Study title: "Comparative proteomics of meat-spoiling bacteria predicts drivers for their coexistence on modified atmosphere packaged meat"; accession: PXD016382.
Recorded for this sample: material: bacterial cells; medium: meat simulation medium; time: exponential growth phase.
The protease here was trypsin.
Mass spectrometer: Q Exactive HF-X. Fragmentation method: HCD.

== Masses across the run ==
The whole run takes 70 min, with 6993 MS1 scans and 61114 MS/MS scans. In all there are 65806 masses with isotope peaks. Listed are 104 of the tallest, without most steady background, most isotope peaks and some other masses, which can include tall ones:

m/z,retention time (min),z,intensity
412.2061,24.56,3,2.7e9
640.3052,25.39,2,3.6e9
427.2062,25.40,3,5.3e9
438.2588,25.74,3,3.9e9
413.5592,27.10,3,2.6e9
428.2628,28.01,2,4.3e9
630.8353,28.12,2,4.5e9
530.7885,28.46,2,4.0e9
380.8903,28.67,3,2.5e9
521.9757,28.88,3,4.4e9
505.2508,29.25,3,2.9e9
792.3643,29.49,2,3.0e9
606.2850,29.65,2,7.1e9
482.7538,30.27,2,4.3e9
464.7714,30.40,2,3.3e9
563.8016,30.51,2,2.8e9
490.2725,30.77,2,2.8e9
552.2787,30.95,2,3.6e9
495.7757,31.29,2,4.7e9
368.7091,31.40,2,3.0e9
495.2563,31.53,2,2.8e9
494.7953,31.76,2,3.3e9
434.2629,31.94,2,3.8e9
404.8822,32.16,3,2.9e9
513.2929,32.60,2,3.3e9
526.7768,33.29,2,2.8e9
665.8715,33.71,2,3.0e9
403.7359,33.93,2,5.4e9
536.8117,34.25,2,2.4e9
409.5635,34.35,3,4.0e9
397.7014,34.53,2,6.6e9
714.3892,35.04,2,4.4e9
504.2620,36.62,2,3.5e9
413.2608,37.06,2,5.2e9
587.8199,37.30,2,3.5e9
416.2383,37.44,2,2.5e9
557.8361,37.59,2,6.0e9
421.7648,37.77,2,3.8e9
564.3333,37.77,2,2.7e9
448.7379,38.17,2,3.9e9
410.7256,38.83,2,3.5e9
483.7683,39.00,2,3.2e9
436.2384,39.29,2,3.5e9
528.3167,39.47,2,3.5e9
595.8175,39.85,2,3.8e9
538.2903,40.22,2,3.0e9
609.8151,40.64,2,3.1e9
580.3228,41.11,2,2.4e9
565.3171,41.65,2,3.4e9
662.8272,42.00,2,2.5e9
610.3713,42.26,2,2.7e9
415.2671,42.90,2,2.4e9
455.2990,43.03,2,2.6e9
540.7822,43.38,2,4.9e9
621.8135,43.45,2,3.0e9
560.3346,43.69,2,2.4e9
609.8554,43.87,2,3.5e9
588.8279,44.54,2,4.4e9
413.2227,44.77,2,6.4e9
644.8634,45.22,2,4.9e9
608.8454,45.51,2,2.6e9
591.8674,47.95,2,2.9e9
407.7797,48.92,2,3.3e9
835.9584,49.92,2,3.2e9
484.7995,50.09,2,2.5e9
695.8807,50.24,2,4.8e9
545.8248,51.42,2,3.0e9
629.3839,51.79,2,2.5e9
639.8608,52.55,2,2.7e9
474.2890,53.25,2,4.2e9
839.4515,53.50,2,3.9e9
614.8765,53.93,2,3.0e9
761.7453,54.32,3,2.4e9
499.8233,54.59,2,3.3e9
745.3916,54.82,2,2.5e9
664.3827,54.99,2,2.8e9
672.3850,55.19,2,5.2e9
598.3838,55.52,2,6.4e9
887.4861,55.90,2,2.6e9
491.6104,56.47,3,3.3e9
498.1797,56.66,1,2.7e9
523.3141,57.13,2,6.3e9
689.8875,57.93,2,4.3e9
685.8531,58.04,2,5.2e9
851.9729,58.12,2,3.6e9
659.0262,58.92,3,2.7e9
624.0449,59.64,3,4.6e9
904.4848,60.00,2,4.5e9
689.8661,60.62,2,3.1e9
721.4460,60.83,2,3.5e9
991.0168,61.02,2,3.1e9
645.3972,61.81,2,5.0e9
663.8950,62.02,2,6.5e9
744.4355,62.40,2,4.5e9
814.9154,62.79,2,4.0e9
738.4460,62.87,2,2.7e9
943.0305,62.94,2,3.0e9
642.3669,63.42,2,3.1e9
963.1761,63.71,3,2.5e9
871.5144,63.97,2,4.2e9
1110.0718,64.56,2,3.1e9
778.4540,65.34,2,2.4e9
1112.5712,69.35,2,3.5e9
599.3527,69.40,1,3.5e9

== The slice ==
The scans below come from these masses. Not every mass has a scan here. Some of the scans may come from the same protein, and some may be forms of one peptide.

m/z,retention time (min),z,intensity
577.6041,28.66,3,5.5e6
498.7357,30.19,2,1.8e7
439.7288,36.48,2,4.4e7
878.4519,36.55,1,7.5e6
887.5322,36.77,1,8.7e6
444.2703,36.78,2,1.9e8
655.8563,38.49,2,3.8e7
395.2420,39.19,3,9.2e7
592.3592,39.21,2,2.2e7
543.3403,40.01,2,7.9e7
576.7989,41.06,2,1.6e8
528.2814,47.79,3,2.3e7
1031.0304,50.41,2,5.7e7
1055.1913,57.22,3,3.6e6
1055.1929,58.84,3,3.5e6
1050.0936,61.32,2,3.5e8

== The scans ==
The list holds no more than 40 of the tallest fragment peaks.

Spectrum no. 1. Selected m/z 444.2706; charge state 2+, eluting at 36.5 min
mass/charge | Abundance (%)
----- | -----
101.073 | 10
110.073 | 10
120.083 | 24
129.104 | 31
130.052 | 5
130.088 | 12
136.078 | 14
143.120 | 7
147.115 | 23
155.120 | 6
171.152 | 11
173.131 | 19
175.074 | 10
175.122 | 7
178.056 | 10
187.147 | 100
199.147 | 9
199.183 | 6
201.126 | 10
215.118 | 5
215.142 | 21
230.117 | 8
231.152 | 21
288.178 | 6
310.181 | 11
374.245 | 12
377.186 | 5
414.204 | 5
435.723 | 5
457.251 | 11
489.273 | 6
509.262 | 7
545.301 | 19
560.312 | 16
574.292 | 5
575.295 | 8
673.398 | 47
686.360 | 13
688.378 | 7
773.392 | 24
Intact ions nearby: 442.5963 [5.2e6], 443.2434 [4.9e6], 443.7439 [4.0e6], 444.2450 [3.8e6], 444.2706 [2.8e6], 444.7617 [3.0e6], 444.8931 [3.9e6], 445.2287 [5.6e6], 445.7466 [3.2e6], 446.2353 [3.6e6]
Annotated peaks: 187.147 is a2 | 673.398 is y7 | 129.104 is y1-H2O | 147.115 is y1 | 215.142 is b2 | 560.312 is y6 | 374.245 is y4 | 130.088 is y1-NH3 | 489.273 is y5
Candidate sequences:
1. TIIADGGIK (prob. 99%)
Protein: Inosine-5'-monophosphate dehydrogenase (guaB, A0A2R8A4L3)

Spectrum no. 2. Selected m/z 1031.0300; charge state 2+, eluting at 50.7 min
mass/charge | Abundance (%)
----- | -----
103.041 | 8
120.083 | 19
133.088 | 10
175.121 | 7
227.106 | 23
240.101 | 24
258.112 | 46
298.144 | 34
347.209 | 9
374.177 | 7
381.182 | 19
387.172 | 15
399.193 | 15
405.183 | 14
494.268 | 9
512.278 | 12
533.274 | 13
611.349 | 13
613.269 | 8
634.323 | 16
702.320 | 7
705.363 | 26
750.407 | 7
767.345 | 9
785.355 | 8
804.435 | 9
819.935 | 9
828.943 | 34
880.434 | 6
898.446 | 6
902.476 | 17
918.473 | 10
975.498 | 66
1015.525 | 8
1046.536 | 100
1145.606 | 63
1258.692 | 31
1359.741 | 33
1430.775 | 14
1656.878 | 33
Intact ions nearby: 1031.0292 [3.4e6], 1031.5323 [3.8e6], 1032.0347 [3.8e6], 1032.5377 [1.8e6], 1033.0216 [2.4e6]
Annotated peaks: 1046.536 is y11 | 975.498 is y10 | 1145.606 is y12 | 258.112 is b2 | 298.144 is internal-PEA | 828.943 is y17²⁺ | 1656.878 is y17 | 1359.741 is y14 | 1258.692 is y13 | 705.363 is y7 | 240.101 is b2-H2O | 227.106 is internal-PE | 120.083 is imm. F | 902.476 is y18²⁺ | 634.323 is y6 | 387.172 is b3-H2O | 399.193 is internal-PEAT | 405.183 is b3 | 1430.775 is y15 | 611.349 is internal-PEATLV | 533.274 is y5 | 512.278 is internal-PEATL | 918.473 is y9 | 347.209 is y3 | 804.435 is y8 | 819.935 is y17-H2O²⁺ | 613.269 is b5-H2O | 1015.525 is b9 | 785.355 is b7-H2O | 702.320 is b6 | 175.121 is y1 | 374.177 is internal-FPE | 898.446 is b8-H2O
Candidate sequences:
1. EQFPEATLVAGNVATGEATR (prob. 99%)
Protein: Inosine-5'-monophosphate dehydrogenase (guaB, A0A2R8A4L3)

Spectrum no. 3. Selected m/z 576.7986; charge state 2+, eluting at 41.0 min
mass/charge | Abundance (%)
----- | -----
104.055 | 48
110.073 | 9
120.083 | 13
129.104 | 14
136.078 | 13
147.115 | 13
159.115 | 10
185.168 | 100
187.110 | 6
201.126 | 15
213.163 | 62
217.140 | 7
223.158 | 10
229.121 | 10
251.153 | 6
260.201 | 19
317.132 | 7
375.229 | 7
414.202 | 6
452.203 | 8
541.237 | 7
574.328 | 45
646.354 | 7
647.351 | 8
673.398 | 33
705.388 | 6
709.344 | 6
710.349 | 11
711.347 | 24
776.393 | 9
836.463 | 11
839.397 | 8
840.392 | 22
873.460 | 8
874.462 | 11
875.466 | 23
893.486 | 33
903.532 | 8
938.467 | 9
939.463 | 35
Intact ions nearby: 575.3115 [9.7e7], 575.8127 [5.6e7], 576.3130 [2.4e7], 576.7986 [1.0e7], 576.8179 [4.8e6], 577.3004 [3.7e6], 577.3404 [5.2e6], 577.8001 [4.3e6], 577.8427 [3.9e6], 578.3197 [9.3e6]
Annotated peaks: 104.055 is imm. M | 574.328 is y6 | 893.486 is y9 | 673.398 is y7 | 260.201 is y2 | 129.104 is y1-H2O | 136.078 is imm. Y | 147.115 is y1 | 836.463 is y8 | 375.229 is y3 | 317.132 is b4
Candidate sequences:
1. AGMGYVGAADLK (prob. 99%)
Protein: Inosine-5'-monophosphate dehydrogenase (guaB, A0A2R8A4L3)

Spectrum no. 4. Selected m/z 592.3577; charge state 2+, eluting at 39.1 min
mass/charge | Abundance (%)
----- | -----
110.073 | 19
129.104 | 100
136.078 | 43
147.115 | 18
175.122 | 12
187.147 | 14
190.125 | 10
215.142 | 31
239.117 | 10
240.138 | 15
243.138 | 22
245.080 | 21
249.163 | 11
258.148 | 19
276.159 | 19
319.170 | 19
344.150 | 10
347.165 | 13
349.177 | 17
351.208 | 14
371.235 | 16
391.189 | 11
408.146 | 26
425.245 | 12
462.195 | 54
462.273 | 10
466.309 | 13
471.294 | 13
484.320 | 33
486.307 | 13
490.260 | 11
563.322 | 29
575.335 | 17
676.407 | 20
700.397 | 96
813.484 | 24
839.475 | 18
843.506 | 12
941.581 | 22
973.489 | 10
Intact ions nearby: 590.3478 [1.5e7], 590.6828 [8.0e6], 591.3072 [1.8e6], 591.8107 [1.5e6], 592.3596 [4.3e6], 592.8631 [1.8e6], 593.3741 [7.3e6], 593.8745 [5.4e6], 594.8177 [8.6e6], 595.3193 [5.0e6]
Annotated peaks: 129.104 is y1-H2O | 700.397 is y6 | 484.320 is b4 | 215.142 is a2 | 813.484 is y7 | 941.581 is y8 | 243.138 is b2 | 258.148 is y2-H2O | 276.159 is y2 | 147.115 is y1 | 371.235 is b3 | 466.309 is b4-H2O | 471.294 is y8²⁺ | 425.245 is internal-PIVD | 490.260 is y4 | 391.189 is y3 | 344.150 is internal-VDE
Candidate sequences:
1. IEKLPIVDEK (prob. 99%)
Protein: Inosine-5'-monophosphate dehydrogenase (guaB, A0A2R8A4L3)

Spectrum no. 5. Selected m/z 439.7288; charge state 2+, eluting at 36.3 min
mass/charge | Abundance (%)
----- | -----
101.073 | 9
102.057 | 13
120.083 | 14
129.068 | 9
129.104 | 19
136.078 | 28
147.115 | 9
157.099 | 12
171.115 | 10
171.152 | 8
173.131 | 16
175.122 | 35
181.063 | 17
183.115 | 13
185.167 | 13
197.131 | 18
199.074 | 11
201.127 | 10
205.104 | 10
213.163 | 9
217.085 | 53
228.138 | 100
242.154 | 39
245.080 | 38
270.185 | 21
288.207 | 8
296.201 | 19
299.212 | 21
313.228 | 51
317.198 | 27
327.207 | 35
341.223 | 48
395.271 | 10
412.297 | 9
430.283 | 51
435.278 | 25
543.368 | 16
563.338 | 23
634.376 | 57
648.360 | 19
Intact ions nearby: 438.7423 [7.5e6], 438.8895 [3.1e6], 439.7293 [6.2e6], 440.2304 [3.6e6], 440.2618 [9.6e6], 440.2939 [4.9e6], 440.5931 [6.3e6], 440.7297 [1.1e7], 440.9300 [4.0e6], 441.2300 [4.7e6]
Annotated peaks: 634.376 is y5 | 217.085 is a2 | 245.080 is b2 | 175.122 is y1 | 435.278 is y3 | 563.338 is y4 | 120.083 is imm. F | 102.057 is imm. E | 101.073 is imm. Q | 288.207 is y2
Candidate sequences:
1. DEAQFIR (prob. 99%)
Protein: Inosine-5'-monophosphate dehydrogenase (guaB, A0A2R8A4L3)

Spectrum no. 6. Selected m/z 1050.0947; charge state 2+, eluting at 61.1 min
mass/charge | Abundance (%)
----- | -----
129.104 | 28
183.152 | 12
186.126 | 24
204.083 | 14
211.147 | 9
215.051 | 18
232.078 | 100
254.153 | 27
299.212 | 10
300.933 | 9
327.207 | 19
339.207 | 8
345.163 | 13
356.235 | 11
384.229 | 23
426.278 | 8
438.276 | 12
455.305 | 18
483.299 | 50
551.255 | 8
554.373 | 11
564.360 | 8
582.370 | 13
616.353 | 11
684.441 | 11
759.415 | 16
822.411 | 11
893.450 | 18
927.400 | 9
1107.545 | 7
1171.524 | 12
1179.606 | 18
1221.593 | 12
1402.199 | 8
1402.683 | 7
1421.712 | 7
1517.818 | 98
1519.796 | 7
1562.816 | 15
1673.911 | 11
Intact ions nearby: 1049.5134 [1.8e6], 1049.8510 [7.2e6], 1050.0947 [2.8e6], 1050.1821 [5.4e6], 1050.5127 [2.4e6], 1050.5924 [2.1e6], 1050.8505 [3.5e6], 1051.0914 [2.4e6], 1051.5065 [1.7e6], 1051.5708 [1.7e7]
Annotated peaks: 1517.818 is y14 | 483.299 is b6 | 254.153 is internal-GVP | 327.207 is b4 | 1179.606 is y11 | 455.305 is a6 | 759.415 is y14²⁺ | 582.370 is b7 | 438.276 is internal-VPQL | 554.373 is a7 | 1673.911 is y16 | 616.353 is y6 | 299.212 is a4 | 339.207 is internal-PQL | 564.360 is b7-H2O | 426.278 is b5
Candidate sequences:
1. VVAGVGVPQLTAIYDAAEVAR (prob. 90%)
Protein: Inosine-5'-monophosphate dehydrogenase (guaB, A0A2R8A4L3)
Further peaks fit a co-eluting peptide: AC[+57.0215]IPEESIHSM[+15.9949]PFPITVNDVASAIM[+15.9949]AADK/3 at m/z 1049.52, with 232.078 is b2 | 345.163 is b3 | 551.255 is y5 | 822.411 is y8 | 893.450 is y9 | 1107.545 is y11 | 1221.593 is y12 | 1421.712 is y14

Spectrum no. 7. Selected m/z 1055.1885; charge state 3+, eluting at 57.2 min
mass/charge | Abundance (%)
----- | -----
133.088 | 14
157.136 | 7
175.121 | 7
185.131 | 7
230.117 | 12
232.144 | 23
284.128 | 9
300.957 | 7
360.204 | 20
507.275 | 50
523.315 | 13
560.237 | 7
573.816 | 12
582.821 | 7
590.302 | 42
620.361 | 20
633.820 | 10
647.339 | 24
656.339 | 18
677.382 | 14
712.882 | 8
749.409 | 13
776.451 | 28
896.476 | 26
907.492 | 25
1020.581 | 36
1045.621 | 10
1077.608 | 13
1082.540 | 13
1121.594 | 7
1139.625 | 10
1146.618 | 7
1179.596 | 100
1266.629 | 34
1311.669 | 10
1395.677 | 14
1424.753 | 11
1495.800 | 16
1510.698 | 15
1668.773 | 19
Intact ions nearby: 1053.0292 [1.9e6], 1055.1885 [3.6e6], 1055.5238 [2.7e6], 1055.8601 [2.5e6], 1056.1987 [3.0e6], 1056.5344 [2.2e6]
Annotated peaks: 1179.596 is y10 | 507.275 is y4 | 590.302 is y10²⁺ | 1020.581 is b11 | 1266.629 is y11 | 776.451 is b9 | 896.476 is y7 | 907.492 is b10 | 647.339 is b14-H2O²⁺ | 232.144 is y2 | 360.204 is y3 | 620.361 is y5 | 1668.773 is y15 | 656.339 is b14²⁺ | 1495.800 is b16 | 1510.698 is y13 | 1395.677 is y12 | 677.382 is b8 | 749.409 is y6 | 1082.540 is y9 | 1077.608 is b12 | 230.117 is internal-AGT | 573.816 is b13-H2O²⁺ | 1424.753 is b15 | 1311.669 is b14 | 633.820 is y11²⁺ | 284.128 is internal-PGE | 712.882 is b15²⁺ | 1146.618 is b13-H2O | 582.821 is b13²⁺ | 157.136 is a2 | 175.121 is y1 | 185.131 is b2
Candidate sequences:
1. ALAAGGHVVMLGSM[+15.9949]LAGTDESPGEFEIFQGR (prob. 99%)
Protein: Inosine-5'-monophosphate dehydrogenase (guaB, A0A2R8A4L3)

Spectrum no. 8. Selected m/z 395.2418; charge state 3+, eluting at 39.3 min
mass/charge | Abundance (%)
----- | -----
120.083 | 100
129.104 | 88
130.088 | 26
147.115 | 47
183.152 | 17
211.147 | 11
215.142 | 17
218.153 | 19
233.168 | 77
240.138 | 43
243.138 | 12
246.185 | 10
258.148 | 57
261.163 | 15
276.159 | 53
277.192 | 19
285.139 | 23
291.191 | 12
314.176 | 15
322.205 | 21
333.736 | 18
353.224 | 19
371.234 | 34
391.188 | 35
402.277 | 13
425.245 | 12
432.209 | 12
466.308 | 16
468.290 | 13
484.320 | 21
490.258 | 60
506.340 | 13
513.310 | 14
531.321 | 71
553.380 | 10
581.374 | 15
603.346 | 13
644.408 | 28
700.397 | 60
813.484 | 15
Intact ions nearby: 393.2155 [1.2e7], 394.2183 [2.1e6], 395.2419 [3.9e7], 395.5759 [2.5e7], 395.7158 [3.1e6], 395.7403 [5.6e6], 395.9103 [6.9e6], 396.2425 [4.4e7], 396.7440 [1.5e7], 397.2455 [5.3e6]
The same neutral mass as scan 4, in a different charge state and at about the same time. Recurring here: that scan's b3, b4, y1, y2, y3, y4, y6 and y7.
Annotated peaks: 129.104 is y1-H2O | 700.397 is y6 | 490.258 is y4 | 258.148 is y2-H2O | 276.159 is y2 | 147.115 is y1 | 391.188 is y3 | 371.234 is b3 | 130.088 is y1-NH3 | 484.320 is b4 | 353.224 is b3-H2O | 183.152 is internal-LP-CO | 215.142 is a2 | 466.308 is b4-H2O | 581.374 is b5 | 813.484 is y7 | 468.290 is internal-EKLP | 603.346 is y5 | 425.245 is internal-PIVD | 243.138 is b2 | 291.191 is b5²⁺ | 211.147 is internal-LP | 553.380 is a5
Candidate sequences:
1. IEKLPIVDEK (prob. 99%)
Protein: Inosine-5'-monophosphate dehydrogenase (guaB, A0A2R8A4L3)

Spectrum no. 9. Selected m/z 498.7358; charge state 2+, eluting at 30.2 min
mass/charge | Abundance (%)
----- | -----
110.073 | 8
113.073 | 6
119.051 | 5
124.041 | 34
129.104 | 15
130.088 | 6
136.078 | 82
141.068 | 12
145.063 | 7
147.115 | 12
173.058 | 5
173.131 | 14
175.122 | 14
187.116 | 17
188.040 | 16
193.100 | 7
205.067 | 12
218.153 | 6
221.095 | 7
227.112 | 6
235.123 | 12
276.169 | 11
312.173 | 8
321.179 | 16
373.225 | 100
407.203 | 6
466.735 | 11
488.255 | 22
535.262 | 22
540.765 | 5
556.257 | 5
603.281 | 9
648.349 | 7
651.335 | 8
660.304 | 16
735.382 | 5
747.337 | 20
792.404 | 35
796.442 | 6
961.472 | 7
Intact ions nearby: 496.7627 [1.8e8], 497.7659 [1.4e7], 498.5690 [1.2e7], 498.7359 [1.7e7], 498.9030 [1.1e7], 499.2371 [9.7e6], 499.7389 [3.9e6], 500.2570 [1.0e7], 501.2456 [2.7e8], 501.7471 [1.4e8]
Annotated peaks: 792.404 is y8 | 535.262 is y5 | 129.104 is y1-H2O | 205.067 is b2 | 147.115 is y1 | 141.068 is b2-CH4SO | 466.735 is parent-CH4SO²⁺ | 648.349 is y6 | 407.203 is y3 | 130.088 is y1-NH3 | 735.382 is y7
Candidate sequences:
1. GM[+15.9949]GSLGAMEK (prob. 99%)
Protein: Inosine-5'-monophosphate dehydrogenase (guaB, A0A2R8A4L3)

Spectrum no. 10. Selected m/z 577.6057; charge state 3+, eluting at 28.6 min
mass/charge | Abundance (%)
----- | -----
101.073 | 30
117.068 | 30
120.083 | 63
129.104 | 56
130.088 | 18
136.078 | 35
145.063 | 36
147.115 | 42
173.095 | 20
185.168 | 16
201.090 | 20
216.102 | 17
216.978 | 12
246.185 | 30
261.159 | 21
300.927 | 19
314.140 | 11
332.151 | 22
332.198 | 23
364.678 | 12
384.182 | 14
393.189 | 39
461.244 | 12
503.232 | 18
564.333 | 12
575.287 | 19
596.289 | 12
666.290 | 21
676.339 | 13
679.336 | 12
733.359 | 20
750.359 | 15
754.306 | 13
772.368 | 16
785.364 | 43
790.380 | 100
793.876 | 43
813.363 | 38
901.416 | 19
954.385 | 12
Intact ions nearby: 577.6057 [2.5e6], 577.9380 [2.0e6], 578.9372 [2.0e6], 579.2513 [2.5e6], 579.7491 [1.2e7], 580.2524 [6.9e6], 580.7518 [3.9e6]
Annotated peaks: 790.380 is y8 | 120.083 is imm. F | 129.104 is y1-H2O | 793.876 is y14²⁺ | 785.364 is y14-NH3²⁺ | 147.115 is y1 | 813.363 is b7 | 145.063 is b2 | 136.078 is imm. Y | 101.073 is imm. Q | 117.068 is a2 | 332.198 is y3 | 261.159 is y2 | 666.290 is b6 | 173.095 is internal-EA-CO | 733.359 is y7 | 201.090 is internal-EA | 575.287 is y5 | 901.416 is y9-NH3 | 130.088 is y1-NH3 | 503.232 is b5 | 216.102 is internal-TN | 772.368 is y8-H2O | 750.359 is y13²⁺ | 676.339 is y6 | 461.244 is y4
Candidate sequences:
1. GSSDRYFQGGTNEANK (prob. 99%)
Protein: Inosine-5'-monophosphate dehydrogenase (guaB, A0A2R8A4L3)

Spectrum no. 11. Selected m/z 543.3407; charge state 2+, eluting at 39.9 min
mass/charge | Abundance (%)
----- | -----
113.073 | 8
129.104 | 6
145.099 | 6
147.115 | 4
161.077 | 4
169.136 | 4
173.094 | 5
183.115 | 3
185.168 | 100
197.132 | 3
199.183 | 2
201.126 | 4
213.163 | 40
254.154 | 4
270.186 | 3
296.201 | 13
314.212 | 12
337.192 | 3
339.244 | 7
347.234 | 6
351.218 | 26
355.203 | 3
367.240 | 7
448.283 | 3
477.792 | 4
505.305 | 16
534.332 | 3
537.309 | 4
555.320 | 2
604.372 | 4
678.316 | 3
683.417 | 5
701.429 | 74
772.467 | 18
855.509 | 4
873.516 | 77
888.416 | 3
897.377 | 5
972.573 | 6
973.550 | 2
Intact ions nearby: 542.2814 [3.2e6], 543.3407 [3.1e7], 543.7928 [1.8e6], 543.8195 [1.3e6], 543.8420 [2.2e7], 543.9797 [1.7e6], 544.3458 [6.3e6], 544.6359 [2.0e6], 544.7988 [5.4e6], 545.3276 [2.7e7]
Annotated peaks: 185.168 is a2 | 873.516 is y9 | 701.429 is y7 | 213.163 is b2 | 351.218 is y7²⁺ | 772.467 is y8 | 505.305 is y5 | 296.201 is b3-H2O | 314.212 is b3 | 367.240 is b4-H2O | 129.104 is y1-H2O | 347.234 is y3 | 145.099 is internal-TA-CO | 683.417 is y7-H2O | 173.094 is internal-TA | 254.154 is internal-PVG | 169.136 is internal-PV-CO | 147.115 is y1 | 855.509 is y9-H2O | 604.372 is y6 | 201.126 is internal-VT | 477.792 is y10-H2O²⁺ | 355.203 is internal-PVGT | 183.115 is internal-VT-H2O | 448.283 is y4 | 197.132 is internal-PV | 534.332 is parent-H2O²⁺ | 555.320 is internal-PVGTSL
Candidate sequences:
1. LVTAPVGTSLK (prob. 99%)
Protein: Inosine-5'-monophosphate dehydrogenase (guaB, A0A2R8A4L3)

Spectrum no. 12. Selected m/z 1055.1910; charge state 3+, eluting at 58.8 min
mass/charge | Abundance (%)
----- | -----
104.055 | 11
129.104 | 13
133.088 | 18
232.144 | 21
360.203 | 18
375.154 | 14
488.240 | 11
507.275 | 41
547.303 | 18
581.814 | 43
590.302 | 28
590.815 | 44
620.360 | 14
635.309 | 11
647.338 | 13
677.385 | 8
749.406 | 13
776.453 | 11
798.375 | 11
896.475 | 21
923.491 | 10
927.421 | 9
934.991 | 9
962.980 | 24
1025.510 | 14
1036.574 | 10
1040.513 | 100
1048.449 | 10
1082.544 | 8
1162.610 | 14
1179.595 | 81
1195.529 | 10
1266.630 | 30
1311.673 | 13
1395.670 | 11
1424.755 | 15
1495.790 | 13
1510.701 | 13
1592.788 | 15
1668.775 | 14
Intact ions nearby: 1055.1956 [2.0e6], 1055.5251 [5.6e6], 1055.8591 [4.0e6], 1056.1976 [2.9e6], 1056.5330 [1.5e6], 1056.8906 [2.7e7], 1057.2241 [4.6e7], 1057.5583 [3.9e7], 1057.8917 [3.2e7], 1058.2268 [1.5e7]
Same precursor as scan 7, but 2 min later. A modification may sit on another residue here, which would move the fragments between the two sites. Recurring here: that scan's y7, y9, y10, y10²⁺, y11, y12, y13 and y15.
Annotated peaks: 1179.595 is y10 | 590.815 is b13²⁺ | 581.814 is b13-H2O²⁺ | 507.275 is y4 | 1266.630 is y11 | 590.302 is y10²⁺ | 896.475 is y7 | 232.144 is y2 | 360.203 is y3 | 547.303 is b12²⁺ | 1424.755 is b15 | 1668.775 is y15 | 1025.510 is y8 | 620.360 is y5 | 1162.610 is b13-H2O | 1510.701 is y13 | 1495.790 is b16 | 1311.673 is b14 | 749.406 is y6 | 647.338 is b14-H2O²⁺ | 1395.670 is y12 | 776.453 is b9 | 104.055 is imm. M | 1036.574 is b11 | 923.491 is b10 | 677.385 is b8 | 1082.544 is y9
Candidate sequences:
1. ALAAGGHVVM[+15.9949]LGSMLAGTDESPGEFEIFQGR (prob. 99%)
Protein: Inosine-5'-monophosphate dehydrogenase (guaB, A0A2R8A4L3)

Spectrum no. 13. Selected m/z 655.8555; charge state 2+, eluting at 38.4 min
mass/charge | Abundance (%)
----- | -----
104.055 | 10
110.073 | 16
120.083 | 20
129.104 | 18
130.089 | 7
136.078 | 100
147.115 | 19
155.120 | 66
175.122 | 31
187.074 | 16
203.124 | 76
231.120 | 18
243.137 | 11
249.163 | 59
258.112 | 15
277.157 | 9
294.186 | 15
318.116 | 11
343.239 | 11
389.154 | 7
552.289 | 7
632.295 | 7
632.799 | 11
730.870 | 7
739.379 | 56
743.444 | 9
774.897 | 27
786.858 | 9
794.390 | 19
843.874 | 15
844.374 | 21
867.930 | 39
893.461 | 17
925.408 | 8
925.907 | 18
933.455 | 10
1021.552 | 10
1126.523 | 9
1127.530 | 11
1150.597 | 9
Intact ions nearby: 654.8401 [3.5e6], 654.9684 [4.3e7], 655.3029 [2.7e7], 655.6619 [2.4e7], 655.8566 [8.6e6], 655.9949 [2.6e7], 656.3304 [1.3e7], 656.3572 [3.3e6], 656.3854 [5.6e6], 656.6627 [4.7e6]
Annotated peaks: 136.078 is imm. Y | 249.163 is a2 | 175.122 is y1 | 120.083 is imm. F | 277.157 is b2
Candidate sequences:
1. YLRDEAQFIR (prob. 60%)
Protein: Inosine-5'-monophosphate dehydrogenase (guaB, A0A2R8A4L3), if the peptide is right

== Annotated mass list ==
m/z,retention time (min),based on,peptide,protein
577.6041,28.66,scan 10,GSSDRYFQGGTNEANK,guaB
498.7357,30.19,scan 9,GM[+15.9949]GSLGAMEK,guaB
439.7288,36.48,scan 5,DEAQFIR,guaB
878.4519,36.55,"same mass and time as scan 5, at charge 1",DEAQFIR,guaB
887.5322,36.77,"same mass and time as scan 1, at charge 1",TIIADGGIK,guaB
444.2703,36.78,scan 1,TIIADGGIK,guaB
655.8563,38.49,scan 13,YLRDEAQFIR (uncertain),"guaB, if the peptide is right"
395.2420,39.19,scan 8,IEKLPIVDEK,guaB
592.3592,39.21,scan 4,IEKLPIVDEK,guaB
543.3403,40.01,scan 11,LVTAPVGTSLK,guaB
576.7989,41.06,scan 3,AGMGYVGAADLK,guaB
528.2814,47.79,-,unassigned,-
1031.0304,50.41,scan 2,EQFPEATLVAGNVATGEATR,guaB
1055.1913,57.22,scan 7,ALAAGGHVVMLGSM[+15.9949]LAGTDESPGEFEIFQGR,guaB
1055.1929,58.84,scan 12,ALAAGGHVVM[+15.9949]LGSMLAGTDESPGEFEIFQGR,guaB
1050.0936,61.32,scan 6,VVAGVGVPQLTAIYDAAEVAR,guaB

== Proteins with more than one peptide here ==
- Scans 1, 2, 3, 4, 5, 6, 7, 8, 9, 10, 11 and 12: 10 peptides of Inosine-5'-monophosphate dehydrogenase (guaB, A0A2R8A4L3). These scans cover residues 164-174, 185-194, 271-290, 314-334, 339-347, 355-385, 392-417, 446-457 and 461-467 of its 493 residues. Scan 13 may belong here too.